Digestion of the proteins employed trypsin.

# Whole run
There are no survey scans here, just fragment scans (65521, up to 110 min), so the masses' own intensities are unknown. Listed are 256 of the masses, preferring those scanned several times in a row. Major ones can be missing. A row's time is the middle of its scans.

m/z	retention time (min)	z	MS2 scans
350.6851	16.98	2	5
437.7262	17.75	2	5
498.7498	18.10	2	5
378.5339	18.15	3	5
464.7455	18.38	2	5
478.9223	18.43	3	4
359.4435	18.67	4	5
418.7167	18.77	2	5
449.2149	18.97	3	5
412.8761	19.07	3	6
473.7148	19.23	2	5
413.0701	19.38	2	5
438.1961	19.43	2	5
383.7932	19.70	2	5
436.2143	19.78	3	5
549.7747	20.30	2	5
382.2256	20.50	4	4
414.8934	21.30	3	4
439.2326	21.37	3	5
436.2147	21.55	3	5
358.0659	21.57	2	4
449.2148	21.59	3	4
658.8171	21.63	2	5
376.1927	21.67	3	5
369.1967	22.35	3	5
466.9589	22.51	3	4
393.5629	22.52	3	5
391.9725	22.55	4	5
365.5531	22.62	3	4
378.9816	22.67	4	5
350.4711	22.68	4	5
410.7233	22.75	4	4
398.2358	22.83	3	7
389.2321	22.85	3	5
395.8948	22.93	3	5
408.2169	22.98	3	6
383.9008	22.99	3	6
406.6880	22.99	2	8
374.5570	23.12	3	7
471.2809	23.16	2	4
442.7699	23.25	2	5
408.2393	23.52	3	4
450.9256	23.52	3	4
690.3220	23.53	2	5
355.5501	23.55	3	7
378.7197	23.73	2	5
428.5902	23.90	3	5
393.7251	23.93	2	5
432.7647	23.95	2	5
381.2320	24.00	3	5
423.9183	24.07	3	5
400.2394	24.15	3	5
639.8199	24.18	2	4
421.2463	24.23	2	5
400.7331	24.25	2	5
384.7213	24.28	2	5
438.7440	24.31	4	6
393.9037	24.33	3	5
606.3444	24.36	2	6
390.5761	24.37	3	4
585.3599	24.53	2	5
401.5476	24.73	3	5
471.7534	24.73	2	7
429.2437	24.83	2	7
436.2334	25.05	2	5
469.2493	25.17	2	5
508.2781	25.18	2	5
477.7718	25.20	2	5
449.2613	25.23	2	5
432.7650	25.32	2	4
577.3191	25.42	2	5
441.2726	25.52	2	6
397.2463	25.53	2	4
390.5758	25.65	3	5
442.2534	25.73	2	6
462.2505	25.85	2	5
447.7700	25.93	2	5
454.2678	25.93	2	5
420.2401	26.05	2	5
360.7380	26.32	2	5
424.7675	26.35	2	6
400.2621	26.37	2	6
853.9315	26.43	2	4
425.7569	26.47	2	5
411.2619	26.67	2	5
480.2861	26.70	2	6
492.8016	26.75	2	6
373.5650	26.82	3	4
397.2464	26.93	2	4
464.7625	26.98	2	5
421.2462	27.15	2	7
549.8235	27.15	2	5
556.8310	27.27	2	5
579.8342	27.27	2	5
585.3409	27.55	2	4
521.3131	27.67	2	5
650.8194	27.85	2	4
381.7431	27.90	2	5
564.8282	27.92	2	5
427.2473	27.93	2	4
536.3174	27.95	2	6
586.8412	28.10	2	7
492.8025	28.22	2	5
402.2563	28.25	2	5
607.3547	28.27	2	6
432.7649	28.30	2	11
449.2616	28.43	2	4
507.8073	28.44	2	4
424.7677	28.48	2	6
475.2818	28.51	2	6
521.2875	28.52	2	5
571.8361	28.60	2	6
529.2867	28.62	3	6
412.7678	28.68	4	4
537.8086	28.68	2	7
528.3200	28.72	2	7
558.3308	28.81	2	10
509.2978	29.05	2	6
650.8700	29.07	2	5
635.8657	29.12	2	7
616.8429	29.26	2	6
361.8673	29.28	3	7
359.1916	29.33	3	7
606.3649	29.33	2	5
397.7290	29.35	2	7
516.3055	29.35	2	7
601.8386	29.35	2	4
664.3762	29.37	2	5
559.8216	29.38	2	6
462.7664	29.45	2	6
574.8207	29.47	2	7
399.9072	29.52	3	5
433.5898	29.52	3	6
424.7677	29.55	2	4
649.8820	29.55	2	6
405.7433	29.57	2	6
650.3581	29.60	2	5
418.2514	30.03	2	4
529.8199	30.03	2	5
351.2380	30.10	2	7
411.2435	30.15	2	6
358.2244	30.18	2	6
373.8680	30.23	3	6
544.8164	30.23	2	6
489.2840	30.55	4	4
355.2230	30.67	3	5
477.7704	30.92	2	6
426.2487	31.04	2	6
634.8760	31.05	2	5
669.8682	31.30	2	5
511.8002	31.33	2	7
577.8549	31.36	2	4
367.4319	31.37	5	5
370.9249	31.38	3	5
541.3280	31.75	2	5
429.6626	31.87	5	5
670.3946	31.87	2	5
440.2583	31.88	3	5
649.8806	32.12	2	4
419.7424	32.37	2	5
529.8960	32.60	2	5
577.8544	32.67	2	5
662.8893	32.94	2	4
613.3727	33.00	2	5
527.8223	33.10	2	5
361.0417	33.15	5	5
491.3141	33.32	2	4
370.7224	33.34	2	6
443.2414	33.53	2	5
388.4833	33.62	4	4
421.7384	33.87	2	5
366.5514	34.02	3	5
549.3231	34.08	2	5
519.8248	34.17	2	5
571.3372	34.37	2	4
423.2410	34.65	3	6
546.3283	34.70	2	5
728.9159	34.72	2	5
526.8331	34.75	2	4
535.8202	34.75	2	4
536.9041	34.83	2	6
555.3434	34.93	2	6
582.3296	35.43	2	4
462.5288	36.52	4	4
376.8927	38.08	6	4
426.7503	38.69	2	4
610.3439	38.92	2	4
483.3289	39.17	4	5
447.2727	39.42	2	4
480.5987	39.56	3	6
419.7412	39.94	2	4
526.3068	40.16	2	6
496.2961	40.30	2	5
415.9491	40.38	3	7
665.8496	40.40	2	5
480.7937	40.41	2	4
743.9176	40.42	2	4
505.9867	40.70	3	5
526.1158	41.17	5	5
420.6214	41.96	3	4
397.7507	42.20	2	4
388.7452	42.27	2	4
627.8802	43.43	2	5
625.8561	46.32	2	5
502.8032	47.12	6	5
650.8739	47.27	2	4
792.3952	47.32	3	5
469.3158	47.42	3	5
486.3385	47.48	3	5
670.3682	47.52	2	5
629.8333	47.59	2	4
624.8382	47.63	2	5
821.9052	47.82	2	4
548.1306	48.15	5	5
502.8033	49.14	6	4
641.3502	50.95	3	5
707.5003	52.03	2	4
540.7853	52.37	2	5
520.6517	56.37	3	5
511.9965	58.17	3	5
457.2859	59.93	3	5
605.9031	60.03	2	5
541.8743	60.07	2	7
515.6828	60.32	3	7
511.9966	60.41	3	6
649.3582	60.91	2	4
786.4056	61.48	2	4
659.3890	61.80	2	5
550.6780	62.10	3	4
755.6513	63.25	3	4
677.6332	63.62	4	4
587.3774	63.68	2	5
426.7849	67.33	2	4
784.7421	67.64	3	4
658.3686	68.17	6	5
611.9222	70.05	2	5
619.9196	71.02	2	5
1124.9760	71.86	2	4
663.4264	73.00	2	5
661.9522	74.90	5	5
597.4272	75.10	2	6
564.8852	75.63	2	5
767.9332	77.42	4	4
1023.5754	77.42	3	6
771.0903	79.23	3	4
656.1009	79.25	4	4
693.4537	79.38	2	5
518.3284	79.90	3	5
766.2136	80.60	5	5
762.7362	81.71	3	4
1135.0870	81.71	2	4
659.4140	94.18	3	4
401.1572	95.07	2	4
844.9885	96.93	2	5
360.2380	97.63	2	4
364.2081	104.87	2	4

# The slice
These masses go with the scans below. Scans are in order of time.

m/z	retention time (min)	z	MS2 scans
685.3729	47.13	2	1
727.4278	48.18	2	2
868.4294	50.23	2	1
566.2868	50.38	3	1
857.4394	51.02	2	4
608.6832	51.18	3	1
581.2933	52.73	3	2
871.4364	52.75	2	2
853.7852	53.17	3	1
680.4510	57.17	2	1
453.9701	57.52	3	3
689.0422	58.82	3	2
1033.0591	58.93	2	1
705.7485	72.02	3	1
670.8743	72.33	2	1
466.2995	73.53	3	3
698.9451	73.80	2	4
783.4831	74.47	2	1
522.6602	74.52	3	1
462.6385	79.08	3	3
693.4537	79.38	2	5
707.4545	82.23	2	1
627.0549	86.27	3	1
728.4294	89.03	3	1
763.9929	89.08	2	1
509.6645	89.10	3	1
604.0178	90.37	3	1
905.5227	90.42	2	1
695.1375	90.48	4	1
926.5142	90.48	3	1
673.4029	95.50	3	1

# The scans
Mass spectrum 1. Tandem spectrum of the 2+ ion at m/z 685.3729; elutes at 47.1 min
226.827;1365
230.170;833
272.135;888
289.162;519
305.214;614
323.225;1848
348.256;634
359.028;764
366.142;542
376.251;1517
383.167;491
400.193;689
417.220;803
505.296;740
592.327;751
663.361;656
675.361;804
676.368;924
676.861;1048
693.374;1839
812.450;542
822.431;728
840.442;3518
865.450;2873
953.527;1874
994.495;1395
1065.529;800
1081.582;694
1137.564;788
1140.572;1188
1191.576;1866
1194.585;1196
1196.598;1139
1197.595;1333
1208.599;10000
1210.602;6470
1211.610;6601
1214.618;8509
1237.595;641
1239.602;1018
Labelled peaks: 272.135 -> y2-NH3 | 289.162 -> y2 | 305.214 -> tag ion | 348.256 -> a1 | 376.251 -> b1 | 400.193 -> y3-NH3 | 417.220 -> y3 | 505.296 -> b2 | 592.327 -> b3 | 675.361 -> b4-H2O | 676.368 -> parent-H2O++ | 676.861 -> parent-NH3++ | 693.374 -> b4 | 812.450 -> a5 | 822.431 -> b5-H2O | 840.442 -> b5 | 865.450 -> y7 | 953.527 -> b6 | 994.495 -> y8 | 1081.582 -> b7
Proposed sequence: [TMTpro]-AESTFIQNR
ID confidence: 99%

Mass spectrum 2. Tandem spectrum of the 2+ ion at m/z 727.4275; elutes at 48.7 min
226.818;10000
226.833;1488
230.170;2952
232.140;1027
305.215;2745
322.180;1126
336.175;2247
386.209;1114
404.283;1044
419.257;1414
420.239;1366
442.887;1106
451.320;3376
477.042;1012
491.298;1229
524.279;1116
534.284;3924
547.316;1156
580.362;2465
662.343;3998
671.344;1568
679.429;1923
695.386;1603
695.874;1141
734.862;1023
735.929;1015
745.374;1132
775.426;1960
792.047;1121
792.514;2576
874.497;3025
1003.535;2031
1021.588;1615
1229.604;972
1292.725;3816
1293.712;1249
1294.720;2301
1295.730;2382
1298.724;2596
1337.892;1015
Labelled peaks: 305.215 -> tag ion | 451.320 -> y1 | 547.316 -> b2 | 580.362 -> y2 | 662.343 -> b3 | 679.429 -> y3 | 775.426 -> b4 | 792.514 -> y4 | 874.497 -> b5 | 1003.535 -> b6 | 1021.588 -> y6
Proposed sequence: [TMTpro]-QNDLVEK[TMTpro]
ID confidence: 95%

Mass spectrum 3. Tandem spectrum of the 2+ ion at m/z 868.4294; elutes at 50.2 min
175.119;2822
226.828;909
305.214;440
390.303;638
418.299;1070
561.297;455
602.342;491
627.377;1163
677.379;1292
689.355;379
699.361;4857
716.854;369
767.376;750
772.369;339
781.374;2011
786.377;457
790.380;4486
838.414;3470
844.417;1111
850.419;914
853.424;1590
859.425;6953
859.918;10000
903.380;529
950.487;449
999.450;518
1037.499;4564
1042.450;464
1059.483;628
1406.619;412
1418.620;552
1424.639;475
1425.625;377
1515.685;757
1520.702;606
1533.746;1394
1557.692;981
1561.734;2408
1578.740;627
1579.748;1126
Labelled peaks: 175.119 -> y1 | 305.214 -> tag ion | 390.303 -> a1 | 418.299 -> b1 | 561.297 -> y5 | 689.355 -> y6 | 699.361 -> b4 | 786.377 -> y7-NH3 | 859.425 -> parent-H2O++ | 859.918 -> parent-NH3++ | 1037.499 -> y9 | 1533.746 -> a12 | 1561.734 -> b12
Proposed sequence: [TMTpro]-IGSDAYNQGLSER + a sodium ion in place of a proton (+21.982 Da) (site open)
ID confidence: 40%

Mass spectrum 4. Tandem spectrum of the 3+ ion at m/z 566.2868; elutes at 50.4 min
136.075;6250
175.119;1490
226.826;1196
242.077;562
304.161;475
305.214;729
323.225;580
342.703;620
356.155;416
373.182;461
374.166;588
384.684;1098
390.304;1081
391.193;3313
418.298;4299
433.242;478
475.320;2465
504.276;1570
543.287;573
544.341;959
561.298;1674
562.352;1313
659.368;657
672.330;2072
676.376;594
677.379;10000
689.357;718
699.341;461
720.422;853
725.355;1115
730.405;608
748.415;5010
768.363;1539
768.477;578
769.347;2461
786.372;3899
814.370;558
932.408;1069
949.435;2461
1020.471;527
Labelled peaks: 136.075 -> imm(Y) | 175.119 -> y1 | 304.161 -> y2 | 305.214 -> tag ion | 373.182 -> y3-H2O | 374.166 -> y3-NH3 | 384.684 -> y7-H2O++ | 390.304 -> a1 | 391.193 -> y3 | 418.298 -> b1 | 475.320 -> b2 | 504.276 -> y4 | 543.287 -> y5-H2O | 544.341 -> b3-H2O | 561.298 -> y5 | 562.352 -> b3 | 659.368 -> b4-H2O | 672.330 -> y6-NH3 | 677.379 -> b4 | 689.357 -> y6 | 720.422 -> a5 | 730.405 -> b5-H2O | 748.415 -> b5 | 768.363 -> y7-H2O | 769.347 -> y7-NH3 | 786.372 -> y7 | 932.408 -> y8-NH3 | 949.435 -> y8 | 1020.471 -> y9
Proposed sequence: [TMTpro]-IGSDAYN[Ammonia-loss]QGLSER
ID confidence: 70%

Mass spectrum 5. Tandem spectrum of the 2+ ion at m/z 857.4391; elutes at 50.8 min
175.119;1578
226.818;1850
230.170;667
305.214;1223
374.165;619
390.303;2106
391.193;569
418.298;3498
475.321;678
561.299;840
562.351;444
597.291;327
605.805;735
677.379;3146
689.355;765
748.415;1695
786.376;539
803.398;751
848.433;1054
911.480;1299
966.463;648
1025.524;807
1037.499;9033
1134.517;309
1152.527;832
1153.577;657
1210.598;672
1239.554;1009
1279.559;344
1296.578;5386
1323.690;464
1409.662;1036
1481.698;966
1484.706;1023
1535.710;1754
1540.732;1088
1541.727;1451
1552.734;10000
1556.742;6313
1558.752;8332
Labelled peaks: 175.119 -> y1 | 305.214 -> tag ion | 374.165 -> y3-NH3 | 390.303 -> a1 | 391.193 -> y3 | 418.298 -> b1 | 475.321 -> b2 | 561.299 -> y5 | 562.351 -> b3 | 677.379 -> b4 | 689.355 -> y6 | 748.415 -> b5 | 786.376 -> y7-NH3 | 803.398 -> y7 | 848.433 -> parent-H2O++ | 911.480 -> b6 | 966.463 -> y8 | 1025.524 -> b7 | 1037.499 -> y9 | 1134.517 -> y10-H2O | 1152.527 -> y10 | 1153.577 -> b8 | 1210.598 -> b9 | 1239.554 -> y11 | 1279.559 -> y12-NH3 | 1296.578 -> y12 | 1323.690 -> b10
Proposed sequence: [TMTpro]-IGSDAYNQGLSER
ID confidence: 99%

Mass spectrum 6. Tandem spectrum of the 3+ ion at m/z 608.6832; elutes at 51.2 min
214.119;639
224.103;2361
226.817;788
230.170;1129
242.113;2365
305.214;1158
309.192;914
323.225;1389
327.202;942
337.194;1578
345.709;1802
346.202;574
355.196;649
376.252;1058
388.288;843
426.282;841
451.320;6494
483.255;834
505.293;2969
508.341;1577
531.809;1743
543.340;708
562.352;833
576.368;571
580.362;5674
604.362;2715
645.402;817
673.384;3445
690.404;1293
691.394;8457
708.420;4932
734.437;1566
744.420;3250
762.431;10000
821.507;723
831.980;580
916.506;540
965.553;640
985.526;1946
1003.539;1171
Labelled peaks: 224.103 -> int PGS-H2O | 242.113 -> int PGS | 305.214 -> tag ion | 345.709 -> y3-H2O++ | 346.202 -> y3-NH3++ | 355.196 -> int VSAP | 376.252 -> b1 | 451.320 -> y1 | 483.255 -> int PGSIQ | 505.293 -> b2 | 531.809 -> y7++ | 562.352 -> y2-H2O | 576.368 -> a3 | 580.362 -> y2 | 604.362 -> b3 | 673.384 -> b4-H2O | 690.404 -> y3-H2O | 691.394 -> b4 | 708.420 -> y3 | 734.437 -> a5 | 744.420 -> b5-H2O | 762.431 -> b5 | 821.507 -> y4 | 916.506 -> b7 | 965.553 -> y6 | 985.526 -> b8-H2O | 1003.539 -> b8
Proposed sequence: [TMTpro]-AEVSAPGSIQEK[TMTpro]
ID confidence: 99%

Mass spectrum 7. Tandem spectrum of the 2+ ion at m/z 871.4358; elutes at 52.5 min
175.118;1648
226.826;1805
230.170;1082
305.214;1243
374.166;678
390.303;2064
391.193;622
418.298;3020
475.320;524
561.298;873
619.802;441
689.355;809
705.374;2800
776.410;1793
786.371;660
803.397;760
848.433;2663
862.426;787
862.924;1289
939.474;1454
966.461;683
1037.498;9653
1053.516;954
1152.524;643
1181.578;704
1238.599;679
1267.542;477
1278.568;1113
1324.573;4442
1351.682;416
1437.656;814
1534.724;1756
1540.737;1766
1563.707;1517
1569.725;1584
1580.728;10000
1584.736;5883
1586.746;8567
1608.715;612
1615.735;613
Against scan 5, this peptide measures about 27.99 Da heavier. The peaks in common include that scan's y1, y3, y5, y6, y7, y8, y9 and y10. Moved by the same mass: scan 5's b4 to 705.374, b5 to 776.410, b6 to 939.474, b7 to 1053.516, b8 to 1181.578.
Labelled peaks: 175.118 -> y1 | 305.214 -> tag ion | 374.166 -> y3-NH3 | 390.303 -> a1 | 391.193 -> y3 | 418.298 -> b1 | 475.320 -> b2 | 561.298 -> y5 | 689.355 -> y6 | 705.374 -> b4 | 776.410 -> b5 | 786.371 -> y7-NH3 | 803.397 -> y7 | 862.426 -> parent-H2O++ | 862.924 -> parent-NH3++ | 939.474 -> b6 | 966.461 -> y8 | 1037.498 -> y9 | 1053.516 -> b7 | 1152.524 -> y10 | 1181.578 -> b8 | 1238.599 -> b9 | 1267.542 -> y11 | 1324.573 -> y12 | 1351.682 -> b10
Proposed sequence: [TMTpro]-IGS[Formyl]DAYNQGLSER
ID confidence: 90%

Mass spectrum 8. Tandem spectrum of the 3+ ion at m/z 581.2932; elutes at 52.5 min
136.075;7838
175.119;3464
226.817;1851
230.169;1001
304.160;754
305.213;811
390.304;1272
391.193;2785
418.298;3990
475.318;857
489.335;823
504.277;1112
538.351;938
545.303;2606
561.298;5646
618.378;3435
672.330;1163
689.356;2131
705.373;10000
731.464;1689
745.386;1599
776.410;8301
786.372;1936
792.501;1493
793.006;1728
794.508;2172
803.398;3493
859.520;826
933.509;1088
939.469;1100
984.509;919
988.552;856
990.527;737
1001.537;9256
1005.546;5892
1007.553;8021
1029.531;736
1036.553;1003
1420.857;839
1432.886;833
Same neutral mass as scan 7, at another charge and at about the same time. Recurring here: that scan's b4, b5, b6, y1, y3, y5, y6 and y7.
Labelled peaks: 136.075 -> imm(Y) | 175.119 -> y1 | 304.160 -> y2 | 305.213 -> tag ion | 390.304 -> a1 | 391.193 -> y3 | 418.298 -> b1 | 475.318 -> b2 | 504.277 -> y4 | 561.298 -> y5 | 672.330 -> y6-NH3 | 689.356 -> y6 | 705.373 -> b4 | 776.410 -> b5 | 786.372 -> y7-NH3 | 803.398 -> y7 | 939.469 -> b6
Proposed sequence: [TMTpro]-IGS[Formyl]DAYNQGLSER
ID confidence: 90%

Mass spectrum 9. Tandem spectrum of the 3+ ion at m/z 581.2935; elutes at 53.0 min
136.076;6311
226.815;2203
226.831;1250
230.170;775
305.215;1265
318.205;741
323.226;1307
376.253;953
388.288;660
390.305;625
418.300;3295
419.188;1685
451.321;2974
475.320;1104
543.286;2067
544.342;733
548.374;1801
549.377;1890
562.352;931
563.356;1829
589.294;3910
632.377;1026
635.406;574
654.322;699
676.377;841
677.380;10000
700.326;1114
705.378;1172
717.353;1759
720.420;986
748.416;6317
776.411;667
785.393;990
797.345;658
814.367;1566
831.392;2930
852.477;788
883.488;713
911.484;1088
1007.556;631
Relative to scan 5, the neutral mass is about 28.00 Da heavier. Shared peaks include that scan's b1, b2, b3, b4, b5 and b6. Shifted by that mass: scan 5's y3 to 419.188, y5 to 589.294, y6 to 717.353, y7 to 831.392.
Labelled peaks: 136.076 -> imm(Y) | 305.215 -> tag ion | 390.305 -> a1 | 418.300 -> b1 | 419.188 -> y3 | 475.320 -> b2 | 544.342 -> b3-H2O | 562.352 -> b3 | 589.294 -> y5 | 677.380 -> b4 | 700.326 -> y6-NH3 | 717.353 -> y6 | 720.420 -> a5 | 748.416 -> b5 | 814.367 -> y7-NH3 | 831.392 -> y7 | 883.488 -> a6 | 911.484 -> b6
Proposed sequence: [TMTpro]-IGSDAYNQGLS[Formyl]ER
ID confidence: 85%

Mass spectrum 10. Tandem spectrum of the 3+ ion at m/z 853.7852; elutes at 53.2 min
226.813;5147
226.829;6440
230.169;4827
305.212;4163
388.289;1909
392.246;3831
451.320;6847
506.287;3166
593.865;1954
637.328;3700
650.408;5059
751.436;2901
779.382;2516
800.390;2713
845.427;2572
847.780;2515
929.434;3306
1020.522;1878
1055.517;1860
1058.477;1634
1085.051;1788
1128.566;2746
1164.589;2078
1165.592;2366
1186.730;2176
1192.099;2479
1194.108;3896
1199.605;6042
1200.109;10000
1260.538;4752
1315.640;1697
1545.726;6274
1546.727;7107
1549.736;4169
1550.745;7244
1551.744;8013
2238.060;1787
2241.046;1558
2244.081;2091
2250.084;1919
Labelled peaks: 305.212 -> tag ion | 392.246 -> b1 | 451.320 -> y1 | 506.287 -> b2 | 593.865 -> y5++ | 637.328 -> b3 | 650.408 -> y6++ | 751.436 -> y8++ | 800.390 -> b4 | 847.780 -> parent-H2O+++ | 929.434 -> b5 | 1058.477 -> b6 | 1186.730 -> y5 | 1260.538 -> b8
Proposed sequence: [TMTpro]-SNMYEESDLSSEK[TMTpro]K[TMTpro]
ID confidence: 99%

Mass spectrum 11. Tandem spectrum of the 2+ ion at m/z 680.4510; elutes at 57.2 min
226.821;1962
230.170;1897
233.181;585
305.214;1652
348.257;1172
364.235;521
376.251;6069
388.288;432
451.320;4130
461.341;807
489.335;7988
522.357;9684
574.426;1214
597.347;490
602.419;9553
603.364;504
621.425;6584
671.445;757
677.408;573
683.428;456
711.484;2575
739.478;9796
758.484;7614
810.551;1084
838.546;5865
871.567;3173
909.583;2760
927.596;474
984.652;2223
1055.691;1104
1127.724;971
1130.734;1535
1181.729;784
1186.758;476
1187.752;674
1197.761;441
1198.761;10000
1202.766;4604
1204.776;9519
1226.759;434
Labelled peaks: 305.214 -> tag ion | 348.257 -> a1 | 364.235 -> int LLH | 376.251 -> b1 | 451.320 -> y1 | 461.341 -> a2 | 489.335 -> b2 | 522.357 -> y2 | 574.426 -> a3 | 602.419 -> b3 | 621.425 -> y3 | 671.445 -> parent-H2O++ | 711.484 -> a4 | 739.478 -> b4 | 758.484 -> y4 | 810.551 -> a5 | 838.546 -> b5 | 871.567 -> y5 | 909.583 -> b6 | 984.652 -> y6
Proposed sequence: [TMTpro]-ALLHVAK[TMTpro]
ID confidence: 99%

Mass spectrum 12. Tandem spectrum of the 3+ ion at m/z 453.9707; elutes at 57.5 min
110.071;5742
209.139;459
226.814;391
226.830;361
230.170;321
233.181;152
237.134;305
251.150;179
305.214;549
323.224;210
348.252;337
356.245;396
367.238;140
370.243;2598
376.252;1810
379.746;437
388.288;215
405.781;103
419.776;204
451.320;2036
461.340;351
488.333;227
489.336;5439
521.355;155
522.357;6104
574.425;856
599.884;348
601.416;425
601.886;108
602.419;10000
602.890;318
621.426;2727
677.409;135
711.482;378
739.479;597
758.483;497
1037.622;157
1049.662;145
The same neutral mass as scan 11, in a different charge state and at about the same time. The peaks in common include that scan's b1, b2, b3, b4, y1, y2, y3 and y4.
Labelled peaks: 110.071 -> imm(H) | 209.139 -> int HV-CO | 237.134 -> int HV | 251.150 -> int LH | 305.214 -> tag ion | 370.243 -> b4++ | 376.252 -> b1 | 379.746 -> y4++ | 419.776 -> b5++ | 451.320 -> y1 | 461.340 -> a2 | 489.336 -> b2 | 522.357 -> y2 | 574.425 -> a3 | 602.419 -> b3 | 621.426 -> y3 | 711.482 -> a4 | 739.479 -> b4 | 758.483 -> y4
Proposed sequence: [TMTpro]-ALLHVAK[TMTpro]
ID confidence: 99%

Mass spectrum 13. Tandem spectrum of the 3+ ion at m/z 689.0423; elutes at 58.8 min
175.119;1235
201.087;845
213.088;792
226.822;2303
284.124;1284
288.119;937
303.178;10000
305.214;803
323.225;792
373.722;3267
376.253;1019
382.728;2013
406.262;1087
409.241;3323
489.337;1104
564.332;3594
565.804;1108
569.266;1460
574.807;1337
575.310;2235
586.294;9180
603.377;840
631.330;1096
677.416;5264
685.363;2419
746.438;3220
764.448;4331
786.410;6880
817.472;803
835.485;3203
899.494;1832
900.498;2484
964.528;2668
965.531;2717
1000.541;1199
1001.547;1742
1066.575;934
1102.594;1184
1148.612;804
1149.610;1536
Labelled peaks: 175.119 -> y1 | 201.087 -> int AE | 284.124 -> int PAD | 288.119 -> int SAE | 303.178 -> y2 | 305.214 -> tag ion | 406.262 -> b1 | 564.332 -> b3 | 569.266 -> y5-NH3 | 586.294 -> y5 | 677.416 -> b4 | 685.363 -> y6 | 746.438 -> b5-H2O | 764.448 -> b5 | 786.410 -> y7 | 817.472 -> b6-H2O | 835.485 -> b6 | 899.494 -> y8 | 964.528 -> b7 | 965.531 -> b7 13C | 1000.541 -> y9 | 1148.612 -> b9-H2O
Proposed sequence: [TMTpro]-TTGLSAETTITVPADQR
ID confidence: 99%

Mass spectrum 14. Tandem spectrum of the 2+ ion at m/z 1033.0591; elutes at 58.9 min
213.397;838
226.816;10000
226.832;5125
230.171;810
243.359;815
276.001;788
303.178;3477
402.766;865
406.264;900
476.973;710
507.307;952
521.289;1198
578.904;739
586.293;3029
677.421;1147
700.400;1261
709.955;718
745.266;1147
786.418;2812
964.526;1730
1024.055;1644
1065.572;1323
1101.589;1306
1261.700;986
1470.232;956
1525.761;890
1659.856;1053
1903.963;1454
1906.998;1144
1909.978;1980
Same neutral mass as scan 13, in a different charge state and at about the same time. The peaks in common include that scan's b1, b4, b7, y2, y5 and y7.
Labelled peaks: 303.178 -> y2 | 406.264 -> b1 | 507.307 -> b2 | 586.293 -> y5 | 677.421 -> b4 | 786.418 -> y7 | 964.526 -> b7 | 1024.055 -> parent-H2O++ | 1065.572 -> b8 | 1101.589 -> y10 | 1261.700 -> b10-H2O | 1659.856 -> y16
Proposed sequence: [TMTpro]-TTGLSAETTITVPADQR
ID confidence: 99%

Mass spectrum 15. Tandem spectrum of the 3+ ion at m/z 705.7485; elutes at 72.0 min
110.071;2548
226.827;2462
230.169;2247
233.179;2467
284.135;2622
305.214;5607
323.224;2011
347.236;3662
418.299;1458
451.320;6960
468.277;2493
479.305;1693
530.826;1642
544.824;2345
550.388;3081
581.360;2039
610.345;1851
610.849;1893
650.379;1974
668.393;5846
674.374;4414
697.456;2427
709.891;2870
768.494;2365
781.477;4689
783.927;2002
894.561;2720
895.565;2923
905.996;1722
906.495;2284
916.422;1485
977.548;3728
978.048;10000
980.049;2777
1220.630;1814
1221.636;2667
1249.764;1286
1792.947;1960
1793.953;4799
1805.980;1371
Labelled peaks: 305.214 -> tag ion | 451.320 -> y1 | 544.824 -> b4++ | 550.388 -> y2 | 610.345 -> b5++ | 610.849 -> b5++ 13C | 674.374 -> b6++ | 697.456 -> y3 | 709.891 -> b7++ | 768.494 -> y4
Proposed sequence: [TMTpro]-K[TMTpro]MGYMQAFVK[TMTpro]
ID confidence: 99%

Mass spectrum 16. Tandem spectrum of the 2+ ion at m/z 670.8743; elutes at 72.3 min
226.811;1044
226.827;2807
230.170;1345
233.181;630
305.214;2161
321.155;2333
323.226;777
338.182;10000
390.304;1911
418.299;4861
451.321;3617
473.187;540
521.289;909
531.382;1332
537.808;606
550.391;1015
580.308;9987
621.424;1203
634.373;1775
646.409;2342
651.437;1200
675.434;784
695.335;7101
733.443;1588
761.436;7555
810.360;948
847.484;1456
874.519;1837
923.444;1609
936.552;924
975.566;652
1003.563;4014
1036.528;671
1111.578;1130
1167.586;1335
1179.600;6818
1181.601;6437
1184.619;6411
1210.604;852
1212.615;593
Labelled peaks: 305.214 -> tag ion | 321.155 -> y2-NH3 | 338.182 -> y2 | 390.304 -> a1 | 418.299 -> b1 | 473.187 -> int DDLE | 531.382 -> b2 | 580.308 -> y4 | 646.409 -> b3 | 695.335 -> y5 | 733.443 -> a4 | 761.436 -> b4 | 810.360 -> y6 | 874.519 -> b5 | 923.444 -> y7 | 975.566 -> a6 | 1003.563 -> b6
Proposed sequence: [TMTpro]-LIDDLEYR
ID confidence: 99%

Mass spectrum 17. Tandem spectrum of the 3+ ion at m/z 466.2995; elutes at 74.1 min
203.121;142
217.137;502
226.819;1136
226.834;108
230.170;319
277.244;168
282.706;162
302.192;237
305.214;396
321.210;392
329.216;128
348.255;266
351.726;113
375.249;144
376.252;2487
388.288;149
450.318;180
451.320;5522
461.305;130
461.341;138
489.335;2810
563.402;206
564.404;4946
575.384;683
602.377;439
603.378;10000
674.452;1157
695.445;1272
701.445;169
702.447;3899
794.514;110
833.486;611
Labelled peaks: 282.706 -> y2++ | 305.214 -> tag ion | 348.255 -> a1 | 376.252 -> b1 | 451.320 -> y1 | 461.341 -> a2 | 489.335 -> b2 | 564.404 -> y2 | 575.384 -> a3 | 603.378 -> b3 | 674.452 -> a4 | 695.445 -> y3 | 702.447 -> b4 | 794.514 -> y4 | 833.486 -> b5
Proposed sequence: [TMTpro]-ALNVMLK[TMTpro]
ID confidence: 99%

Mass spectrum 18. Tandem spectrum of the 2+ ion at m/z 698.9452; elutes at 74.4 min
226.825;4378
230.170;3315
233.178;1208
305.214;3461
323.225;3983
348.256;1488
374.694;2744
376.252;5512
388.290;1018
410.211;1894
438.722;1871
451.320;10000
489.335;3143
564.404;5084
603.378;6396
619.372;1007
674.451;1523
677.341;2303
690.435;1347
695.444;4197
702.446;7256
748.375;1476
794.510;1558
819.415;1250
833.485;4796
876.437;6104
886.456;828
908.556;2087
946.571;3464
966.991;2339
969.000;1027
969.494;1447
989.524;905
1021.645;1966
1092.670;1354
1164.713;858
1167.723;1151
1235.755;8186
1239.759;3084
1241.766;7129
Same neutral mass as scan 17, at another charge and at about the same time. The peaks in common include that scan's b2, b3, b4, b5, y1, y2, y3 and y4.
Labelled peaks: 305.214 -> tag ion | 348.256 -> a1 | 376.252 -> b1 | 451.320 -> y1 | 489.335 -> b2 | 564.404 -> y2 | 603.378 -> b3 | 674.451 -> a4 | 690.435 -> parent-NH3++ | 695.444 -> y3 | 702.446 -> b4 | 794.510 -> y4 | 833.485 -> b5 | 908.556 -> y5 | 946.571 -> b6 | 1021.645 -> y6
Proposed sequence: [TMTpro]-ALNVMLK[TMTpro]
ID confidence: 99%

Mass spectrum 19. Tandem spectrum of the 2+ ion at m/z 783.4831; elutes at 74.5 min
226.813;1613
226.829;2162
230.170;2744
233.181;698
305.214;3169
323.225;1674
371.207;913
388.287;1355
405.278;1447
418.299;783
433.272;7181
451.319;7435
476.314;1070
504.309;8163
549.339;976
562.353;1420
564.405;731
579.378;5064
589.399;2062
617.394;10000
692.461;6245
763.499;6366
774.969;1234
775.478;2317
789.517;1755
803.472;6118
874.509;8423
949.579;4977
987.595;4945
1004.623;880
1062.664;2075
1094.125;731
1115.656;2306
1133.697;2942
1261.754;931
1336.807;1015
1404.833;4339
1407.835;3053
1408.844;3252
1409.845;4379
Labelled peaks: 305.214 -> tag ion | 371.207 -> int ALW | 405.278 -> a1 | 433.272 -> b1 | 451.319 -> y1 | 476.314 -> a2 | 504.309 -> b2 | 562.353 -> y2-NH3 | 579.378 -> y2 | 589.399 -> a3 | 617.394 -> b3 | 692.461 -> y3 | 763.499 -> y4 | 774.969 -> parent-NH3++ | 775.478 -> a4 | 803.472 -> b4 | 874.509 -> b5 | 949.579 -> y5 | 987.595 -> b6 | 1062.664 -> y6 | 1115.656 -> b7 | 1133.697 -> y7
Proposed sequence: [TMTpro]-QALWALQK[TMTpro]
ID confidence: 99%

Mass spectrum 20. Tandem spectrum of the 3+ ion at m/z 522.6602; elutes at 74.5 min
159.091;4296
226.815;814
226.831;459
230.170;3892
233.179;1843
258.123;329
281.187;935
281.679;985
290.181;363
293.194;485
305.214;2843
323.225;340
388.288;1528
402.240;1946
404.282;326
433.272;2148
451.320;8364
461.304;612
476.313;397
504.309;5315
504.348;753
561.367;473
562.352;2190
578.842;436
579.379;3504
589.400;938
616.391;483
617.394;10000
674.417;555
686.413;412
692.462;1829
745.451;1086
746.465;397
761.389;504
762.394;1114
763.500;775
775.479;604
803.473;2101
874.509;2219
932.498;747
Same neutral mass as scan 19, at another charge and at about the same time. Shared peaks include that scan's b2, b3, b4, b5, y1, y2, y3 and y4.
Labelled peaks: 159.091 -> imm(W) | 258.123 -> int WA | 281.679 -> y2-NH3++ | 305.214 -> tag ion | 433.272 -> b1 | 451.320 -> y1 | 476.313 -> a2 | 504.309 -> b2 | 561.367 -> y2-H2O | 562.352 -> y2-NH3 | 579.379 -> y2 | 589.400 -> a3 | 617.394 -> b3 | 692.462 -> y3 | 763.500 -> y4 | 775.479 -> a4 | 803.473 -> b4 | 874.509 -> b5
Proposed sequence: [TMTpro]-QALWALQK[TMTpro]
ID confidence: 99%

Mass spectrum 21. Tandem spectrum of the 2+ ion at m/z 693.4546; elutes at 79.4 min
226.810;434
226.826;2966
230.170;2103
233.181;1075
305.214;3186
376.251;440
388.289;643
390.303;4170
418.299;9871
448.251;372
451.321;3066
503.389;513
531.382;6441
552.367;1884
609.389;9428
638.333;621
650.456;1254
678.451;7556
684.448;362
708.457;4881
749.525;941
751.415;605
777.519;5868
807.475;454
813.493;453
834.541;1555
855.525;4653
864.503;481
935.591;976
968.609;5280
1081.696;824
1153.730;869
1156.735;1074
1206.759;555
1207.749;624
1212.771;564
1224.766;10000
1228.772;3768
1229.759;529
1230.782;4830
Labelled peaks: 305.214 -> tag ion | 390.303 -> a1 | 418.299 -> b1 | 451.321 -> y1 | 503.389 -> a2 | 531.382 -> b2 | 552.367 -> y2 | 609.389 -> y3 | 650.456 -> a3 | 678.451 -> b3 | 684.448 -> parent-H2O++ | 708.457 -> y4 | 749.525 -> a4 | 777.519 -> b4 | 834.541 -> b5 | 855.525 -> y5 | 935.591 -> b6 | 968.609 -> y6
Proposed sequence: [TMTpro]-LIFVGTK[TMTpro]
ID confidence: 50%
Alternative assignments: [TMTpro]-ILFVGTK[TMTpro] (confidence 50%)
I/L variants: identical fragment masses.

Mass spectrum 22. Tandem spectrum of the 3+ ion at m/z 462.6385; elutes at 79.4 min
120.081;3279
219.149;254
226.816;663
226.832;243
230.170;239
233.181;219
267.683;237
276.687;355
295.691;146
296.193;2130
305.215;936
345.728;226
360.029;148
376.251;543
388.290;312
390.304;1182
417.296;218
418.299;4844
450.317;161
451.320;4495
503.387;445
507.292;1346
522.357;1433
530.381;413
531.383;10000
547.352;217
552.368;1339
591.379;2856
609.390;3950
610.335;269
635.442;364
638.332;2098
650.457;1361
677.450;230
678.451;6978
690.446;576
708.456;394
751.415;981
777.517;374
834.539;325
Labelled peaks: 120.081 -> imm(F) | 267.683 -> y2-H2O++ | 276.687 -> y2++ | 296.193 -> y3-H2O++ | 305.215 -> tag ion | 345.728 -> y4-H2O++ | 390.304 -> a1 | 418.299 -> b1 | 451.320 -> y1 | 503.387 -> a2 | 531.383 -> b2 | 552.368 -> y2 | 591.379 -> y3-H2O | 609.390 -> y3 | 650.457 -> a3 | 678.451 -> b3 | 690.446 -> y4-H2O | 708.456 -> y4 | 777.517 -> b4 | 834.539 -> b5
Proposed sequence: [TMTpro]-LIFVGTK[TMTpro]
ID confidence: 50%
Alternative assignments: [TMTpro]-ILFVGTK[TMTpro] (confidence 50%)
I/L variants: identical fragment masses.

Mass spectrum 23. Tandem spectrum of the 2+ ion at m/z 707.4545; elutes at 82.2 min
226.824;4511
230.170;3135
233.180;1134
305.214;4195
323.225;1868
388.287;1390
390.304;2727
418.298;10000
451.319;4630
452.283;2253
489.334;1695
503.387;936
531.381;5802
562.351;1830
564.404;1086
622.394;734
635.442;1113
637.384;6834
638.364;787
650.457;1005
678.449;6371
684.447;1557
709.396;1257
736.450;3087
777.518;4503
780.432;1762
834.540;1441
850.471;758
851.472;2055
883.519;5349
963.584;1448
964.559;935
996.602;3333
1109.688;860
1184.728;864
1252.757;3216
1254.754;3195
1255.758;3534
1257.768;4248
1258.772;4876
Labelled peaks: 305.214 -> tag ion | 390.304 -> a1 | 418.298 -> b1 | 451.319 -> y1 | 503.387 -> a2 | 531.381 -> b2 | 562.351 -> y2-H2O | 637.384 -> y3 | 650.457 -> a3 | 678.449 -> b3 | 736.450 -> y4 | 777.518 -> b4 | 834.540 -> b5 | 883.519 -> y5 | 963.584 -> b6 | 996.602 -> y6
Proposed sequence: [TMTpro]-LIFVGT[Formyl]K[TMTpro]
ID confidence: 45%
Alternative assignments: [TMTpro]-ILFVGT[Formyl]K[TMTpro] (confidence 45%)
I/L variants: identical fragment masses.

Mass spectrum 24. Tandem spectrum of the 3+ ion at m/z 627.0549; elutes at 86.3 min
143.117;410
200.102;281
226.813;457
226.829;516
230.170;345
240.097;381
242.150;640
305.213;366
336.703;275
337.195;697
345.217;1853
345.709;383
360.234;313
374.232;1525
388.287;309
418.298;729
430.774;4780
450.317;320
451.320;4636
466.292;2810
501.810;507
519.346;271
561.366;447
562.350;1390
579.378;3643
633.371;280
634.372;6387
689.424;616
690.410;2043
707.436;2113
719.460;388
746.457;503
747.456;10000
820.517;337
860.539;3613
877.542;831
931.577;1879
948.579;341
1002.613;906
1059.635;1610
Labelled peaks: 200.102 -> int AAG | 242.150 -> int LQ | 305.213 -> tag ion | 345.709 -> y3-NH3++ | 418.298 -> b1 | 451.320 -> y1 | 519.346 -> b2 | 561.366 -> y2-H2O | 562.350 -> y2-NH3 | 579.378 -> y2 | 634.372 -> b3 | 689.424 -> y3-H2O | 690.410 -> y3-NH3 | 707.436 -> y3 | 719.460 -> a4 | 747.456 -> b4 | 820.517 -> y4 | 860.539 -> b5 | 877.542 -> y5 | 931.577 -> b6 | 948.579 -> y6 | 1002.613 -> b7 | 1059.635 -> b8
Proposed sequence: [TMTpro]-LTDILAAGLQQK[TMTpro]
ID confidence: 99%

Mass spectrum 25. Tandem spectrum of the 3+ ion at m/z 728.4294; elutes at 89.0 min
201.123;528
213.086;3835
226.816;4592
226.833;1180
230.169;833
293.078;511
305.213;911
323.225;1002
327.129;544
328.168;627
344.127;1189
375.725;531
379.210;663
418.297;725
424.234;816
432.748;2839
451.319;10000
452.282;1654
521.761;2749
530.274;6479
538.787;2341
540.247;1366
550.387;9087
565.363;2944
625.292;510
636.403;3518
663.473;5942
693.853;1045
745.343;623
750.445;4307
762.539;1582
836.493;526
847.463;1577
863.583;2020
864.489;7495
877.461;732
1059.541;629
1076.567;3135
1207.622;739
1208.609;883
Labelled peaks: 201.123 -> int TV | 213.086 -> int PD | 305.213 -> tag ion | 327.129 -> int NPD | 344.127 -> int PDM | 451.319 -> y1 | 452.282 -> b1 | 550.387 -> y2 | 565.363 -> b2 | 636.403 -> b3 | 663.473 -> y3 | 750.445 -> b4 | 762.539 -> y4 | 836.493 -> a5 | 847.463 -> b5-NH3 | 863.583 -> y5 | 864.489 -> b5 | 1059.541 -> b7-NH3 | 1076.567 -> b7
Proposed sequence: [TMTpro]-FLANNPDMITVLVK[TMTpro]
ID confidence: 99%

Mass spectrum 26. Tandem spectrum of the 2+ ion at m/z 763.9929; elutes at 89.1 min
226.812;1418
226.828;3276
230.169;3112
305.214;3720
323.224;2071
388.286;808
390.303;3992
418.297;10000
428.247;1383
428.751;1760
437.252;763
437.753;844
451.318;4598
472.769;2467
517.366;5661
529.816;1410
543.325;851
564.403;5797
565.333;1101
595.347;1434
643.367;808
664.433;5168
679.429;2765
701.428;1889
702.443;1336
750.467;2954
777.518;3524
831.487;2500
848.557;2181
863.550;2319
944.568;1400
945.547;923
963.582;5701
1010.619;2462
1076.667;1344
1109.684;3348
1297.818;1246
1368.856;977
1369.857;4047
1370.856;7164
Labelled peaks: 305.214 -> tag ion | 390.303 -> a1 | 418.297 -> b1 | 451.318 -> y1 | 517.366 -> b2 | 564.403 -> y2 | 664.433 -> b3 | 679.429 -> y3 | 750.467 -> y4 | 777.518 -> b4 | 848.557 -> b5 | 863.550 -> y5 | 963.582 -> b6 | 1010.619 -> y6 | 1076.667 -> b7 | 1109.684 -> y7
Proposed sequence: [TMTpro]-IVFLADLK[TMTpro]
ID confidence: 99%

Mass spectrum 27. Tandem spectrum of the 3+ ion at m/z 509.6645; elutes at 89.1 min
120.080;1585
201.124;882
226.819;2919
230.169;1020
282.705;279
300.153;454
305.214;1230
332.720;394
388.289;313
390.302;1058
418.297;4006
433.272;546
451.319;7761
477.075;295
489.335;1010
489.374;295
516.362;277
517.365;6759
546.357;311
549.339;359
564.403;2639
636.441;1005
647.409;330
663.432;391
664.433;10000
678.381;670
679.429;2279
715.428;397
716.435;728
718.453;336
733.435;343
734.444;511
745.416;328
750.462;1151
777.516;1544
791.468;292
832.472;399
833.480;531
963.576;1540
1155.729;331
The same neutral mass as scan 26, in a different charge state and at about the same time. Recurring here: scan 26's b2, b3, b4, b6, y1, y2, y3 and y4.
Labelled peaks: 120.080 -> imm(F) | 282.705 -> y2++ | 300.153 -> int LAD | 305.214 -> tag ion | 390.302 -> a1 | 418.297 -> b1 | 451.319 -> y1 | 489.374 -> a2 | 517.365 -> b2 | 564.403 -> y2 | 636.441 -> a3 | 664.433 -> b3 | 679.429 -> y3 | 733.435 -> y4-NH3 | 750.462 -> y4 | 777.516 -> b4 | 963.576 -> b6
Proposed sequence: [TMTpro]-IVFLADLK[TMTpro]
ID confidence: 99%

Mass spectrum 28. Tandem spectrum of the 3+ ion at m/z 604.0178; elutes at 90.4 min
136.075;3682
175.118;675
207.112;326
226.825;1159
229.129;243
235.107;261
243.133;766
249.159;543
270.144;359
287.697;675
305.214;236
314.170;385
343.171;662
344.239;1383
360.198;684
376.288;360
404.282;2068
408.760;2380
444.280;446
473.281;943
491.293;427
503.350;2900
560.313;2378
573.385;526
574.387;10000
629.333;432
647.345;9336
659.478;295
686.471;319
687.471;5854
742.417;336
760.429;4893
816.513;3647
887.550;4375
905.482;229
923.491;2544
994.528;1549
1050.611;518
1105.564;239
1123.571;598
Labelled peaks: 136.075 -> imm(Y) | 175.118 -> y1 | 207.112 -> int AY-CO | 229.129 -> y2-NH3 | 235.107 -> int AY | 243.133 -> int LE | 305.214 -> tag ion | 314.170 -> int ALE | 343.171 -> y3-NH3 | 360.198 -> y3 | 376.288 -> a1 | 404.282 -> b1 | 473.281 -> y4 | 503.350 -> b2 | 560.313 -> y5 | 574.387 -> b3 | 629.333 -> y6-H2O | 647.345 -> y6 | 659.478 -> a4 | 687.471 -> b4 | 742.417 -> y7-H2O | 760.429 -> y7 | 816.513 -> b5 | 887.550 -> b6 | 905.482 -> y8-H2O | 923.491 -> y8 | 994.528 -> y9 | 1050.611 -> b7 | 1105.564 -> y10-H2O | 1123.571 -> y10
Proposed sequence: [TMTpro]-VVALEAYLSSLNAR
ID confidence: 99%

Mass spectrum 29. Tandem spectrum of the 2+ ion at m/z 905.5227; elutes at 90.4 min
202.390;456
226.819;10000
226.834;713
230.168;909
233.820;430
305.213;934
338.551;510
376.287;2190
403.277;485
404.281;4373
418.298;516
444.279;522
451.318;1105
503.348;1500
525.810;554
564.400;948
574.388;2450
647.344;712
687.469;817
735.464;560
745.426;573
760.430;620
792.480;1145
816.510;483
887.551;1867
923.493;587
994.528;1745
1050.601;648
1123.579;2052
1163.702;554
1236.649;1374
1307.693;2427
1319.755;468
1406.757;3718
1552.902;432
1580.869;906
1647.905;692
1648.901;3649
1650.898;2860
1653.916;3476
The same neutral mass as scan 28, at another charge and at about the same time. The peaks in common include that scan's b5, b6, b7, y6, y7, y8, y9 and y10.
Labelled peaks: 305.213 -> tag ion | 376.287 -> a1 | 404.281 -> b1 | 503.348 -> b2 | 574.388 -> b3 | 647.344 -> y6 | 687.469 -> b4 | 760.430 -> y7 | 816.510 -> b5 | 887.551 -> b6 | 923.493 -> y8 | 994.528 -> y9 | 1050.601 -> b7 | 1123.579 -> y10 | 1163.702 -> b8 | 1236.649 -> y11 | 1307.693 -> y12 | 1319.755 -> b10-H2O | 1406.757 -> y13
Proposed sequence: [TMTpro]-VVALEAYLSSLNAR
ID confidence: 99%

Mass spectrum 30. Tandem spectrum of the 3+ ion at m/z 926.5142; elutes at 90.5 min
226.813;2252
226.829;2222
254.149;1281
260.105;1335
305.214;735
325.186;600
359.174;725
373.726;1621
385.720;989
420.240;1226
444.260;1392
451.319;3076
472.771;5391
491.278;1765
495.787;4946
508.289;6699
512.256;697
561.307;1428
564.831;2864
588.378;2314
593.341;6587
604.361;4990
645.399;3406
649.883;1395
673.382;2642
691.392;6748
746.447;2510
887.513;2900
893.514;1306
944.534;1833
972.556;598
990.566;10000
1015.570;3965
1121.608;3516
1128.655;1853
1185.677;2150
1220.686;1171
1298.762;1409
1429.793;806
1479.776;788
Labelled peaks: 254.149 -> int PVG | 260.105 -> int MQ | 305.214 -> tag ion | 325.186 -> int PVGA | 359.174 -> int MQV | 373.726 -> y4++ | 420.240 -> b1 | 451.319 -> y1 | 491.278 -> b2 | 495.787 -> y6++ | 561.307 -> y7++ | 588.378 -> y2 | 604.361 -> b3 | 645.399 -> y3 | 673.382 -> b4-H2O | 691.392 -> b4 | 746.447 -> y4 | 887.513 -> b6 | 893.514 -> y5 | 944.534 -> b7 | 972.556 -> y6-H2O | 990.566 -> y6 | 1015.570 -> b8 | 1121.608 -> y7 | 1128.655 -> b9 | 1185.677 -> b10 | 1298.762 -> b11 | 1429.793 -> b12 | 1479.776 -> y10
Proposed sequence: [TMTpro]-DAISPVGALGLMQVMPFTGHK[TMTpro]
ID confidence: 99%

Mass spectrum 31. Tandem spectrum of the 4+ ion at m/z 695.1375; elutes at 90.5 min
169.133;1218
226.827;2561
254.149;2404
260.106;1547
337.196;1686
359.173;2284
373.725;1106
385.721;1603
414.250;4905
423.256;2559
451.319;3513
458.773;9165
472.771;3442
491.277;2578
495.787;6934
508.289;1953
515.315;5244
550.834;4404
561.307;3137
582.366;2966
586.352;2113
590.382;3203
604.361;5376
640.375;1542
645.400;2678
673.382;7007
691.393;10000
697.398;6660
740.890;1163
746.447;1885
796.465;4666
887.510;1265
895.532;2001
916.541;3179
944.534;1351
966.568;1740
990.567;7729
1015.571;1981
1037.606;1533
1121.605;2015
Same neutral mass as scan 30, in a different charge state and at about the same time. Shared peaks include scan 30's y1, y3, y4, y4++, y6, y6++, y7 and y7++.
Labelled peaks: 254.149 -> int PVG | 260.106 -> int MQ | 359.173 -> int MQV | 373.725 -> y4++ | 451.319 -> y1 | 491.277 -> b2 | 495.787 -> y6++ | 561.307 -> y7++ | 586.352 -> b3-H2O | 604.361 -> b3 | 645.400 -> y3 | 673.382 -> b4-H2O | 691.393 -> b4 | 746.447 -> y4 | 887.510 -> b6 | 916.541 -> a7 | 944.534 -> b7 | 990.567 -> y6 | 1015.571 -> b8 | 1121.605 -> y7
Proposed sequence: [TMTpro]-DAISPVGALGLMQVMPFTGHK[TMTpro]
ID confidence: 99%

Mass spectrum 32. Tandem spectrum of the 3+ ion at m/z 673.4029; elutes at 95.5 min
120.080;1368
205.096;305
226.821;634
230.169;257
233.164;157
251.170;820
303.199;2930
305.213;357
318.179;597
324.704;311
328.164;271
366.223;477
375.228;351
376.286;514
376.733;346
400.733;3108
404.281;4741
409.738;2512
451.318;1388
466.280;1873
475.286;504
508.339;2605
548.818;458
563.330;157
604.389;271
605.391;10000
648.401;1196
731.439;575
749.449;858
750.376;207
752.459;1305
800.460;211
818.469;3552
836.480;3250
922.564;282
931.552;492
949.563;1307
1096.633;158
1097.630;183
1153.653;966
Labelled peaks: 120.080 -> imm(F) | 205.096 -> int FG | 303.199 -> y3++ | 305.213 -> tag ion | 318.179 -> int IFG | 376.286 -> a1 | 376.733 -> y4++ | 404.281 -> b1 | 451.318 -> y1 | 508.339 -> y2 | 605.391 -> y3 | 648.401 -> b3 | 731.439 -> b4-H2O | 749.449 -> b4 | 752.459 -> y4 | 818.469 -> b5-H2O | 836.480 -> b5 | 922.564 -> y6 | 931.552 -> b6-H2O | 949.563 -> b6 | 1096.633 -> b7 | 1097.630 -> b7 13C | 1153.653 -> b8
Proposed sequence: [TMTpro]-VPFTSIFGLFPGK[TMTpro]
ID confidence: 85%
Alternative assignments: [TMTpro]-VPFTSLFGLFPGK[TMTpro] (confidence 15%)
I/L variants: identical fragment masses.

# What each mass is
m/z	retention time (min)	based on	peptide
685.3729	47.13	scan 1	[TMTpro]-AESTFIQNR
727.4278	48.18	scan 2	[TMTpro]-QNDLVEK[TMTpro]
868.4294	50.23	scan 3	[TMTpro]-IGSDAYNQGLSER with a sodium ion in place of a proton (+21.982 Da) (unlocalised) (only a guess)
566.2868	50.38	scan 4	[TMTpro]-IGSDAYN[Ammonia-loss]QGLSER (uncertain)
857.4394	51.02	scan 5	[TMTpro]-IGSDAYNQGLSER
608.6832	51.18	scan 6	[TMTpro]-AEVSAPGSIQEK[TMTpro]
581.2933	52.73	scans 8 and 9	[TMTpro]-IGS[Formyl]DAYNQGLSER
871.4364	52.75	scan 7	[TMTpro]-IGS[Formyl]DAYNQGLSER
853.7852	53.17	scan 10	[TMTpro]-SNMYEESDLSSEK[TMTpro]K[TMTpro]
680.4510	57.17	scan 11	[TMTpro]-ALLHVAK[TMTpro]
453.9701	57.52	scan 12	[TMTpro]-ALLHVAK[TMTpro]
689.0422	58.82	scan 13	[TMTpro]-TTGLSAETTITVPADQR
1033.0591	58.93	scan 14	[TMTpro]-TTGLSAETTITVPADQR
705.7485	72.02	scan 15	[TMTpro]-K[TMTpro]MGYMQAFVK[TMTpro]
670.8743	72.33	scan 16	[TMTpro]-LIDDLEYR
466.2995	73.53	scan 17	[TMTpro]-ALNVMLK[TMTpro]
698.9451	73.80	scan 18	[TMTpro]-ALNVMLK[TMTpro]
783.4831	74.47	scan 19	[TMTpro]-QALWALQK[TMTpro]
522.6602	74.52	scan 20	[TMTpro]-QALWALQK[TMTpro]
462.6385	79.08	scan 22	[TMTpro]-LIFVGTK[TMTpro] (I or L uncertain)
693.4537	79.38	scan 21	[TMTpro]-LIFVGTK[TMTpro] (I or L uncertain)
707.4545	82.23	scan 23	[TMTpro]-LIFVGT[Formyl]K[TMTpro] (I or L uncertain)
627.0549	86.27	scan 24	[TMTpro]-LTDILAAGLQQK[TMTpro]
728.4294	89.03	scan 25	[TMTpro]-FLANNPDMITVLVK[TMTpro]
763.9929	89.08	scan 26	[TMTpro]-IVFLADLK[TMTpro]
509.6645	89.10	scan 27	[TMTpro]-IVFLADLK[TMTpro]
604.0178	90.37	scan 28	[TMTpro]-VVALEAYLSSLNAR
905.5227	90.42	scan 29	[TMTpro]-VVALEAYLSSLNAR
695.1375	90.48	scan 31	[TMTpro]-DAISPVGALGLMQVMPFTGHK[TMTpro]
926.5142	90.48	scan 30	[TMTpro]-DAISPVGALGLMQVMPFTGHK[TMTpro]
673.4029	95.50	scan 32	[TMTpro]-VPFTSIFGLFPGK[TMTpro]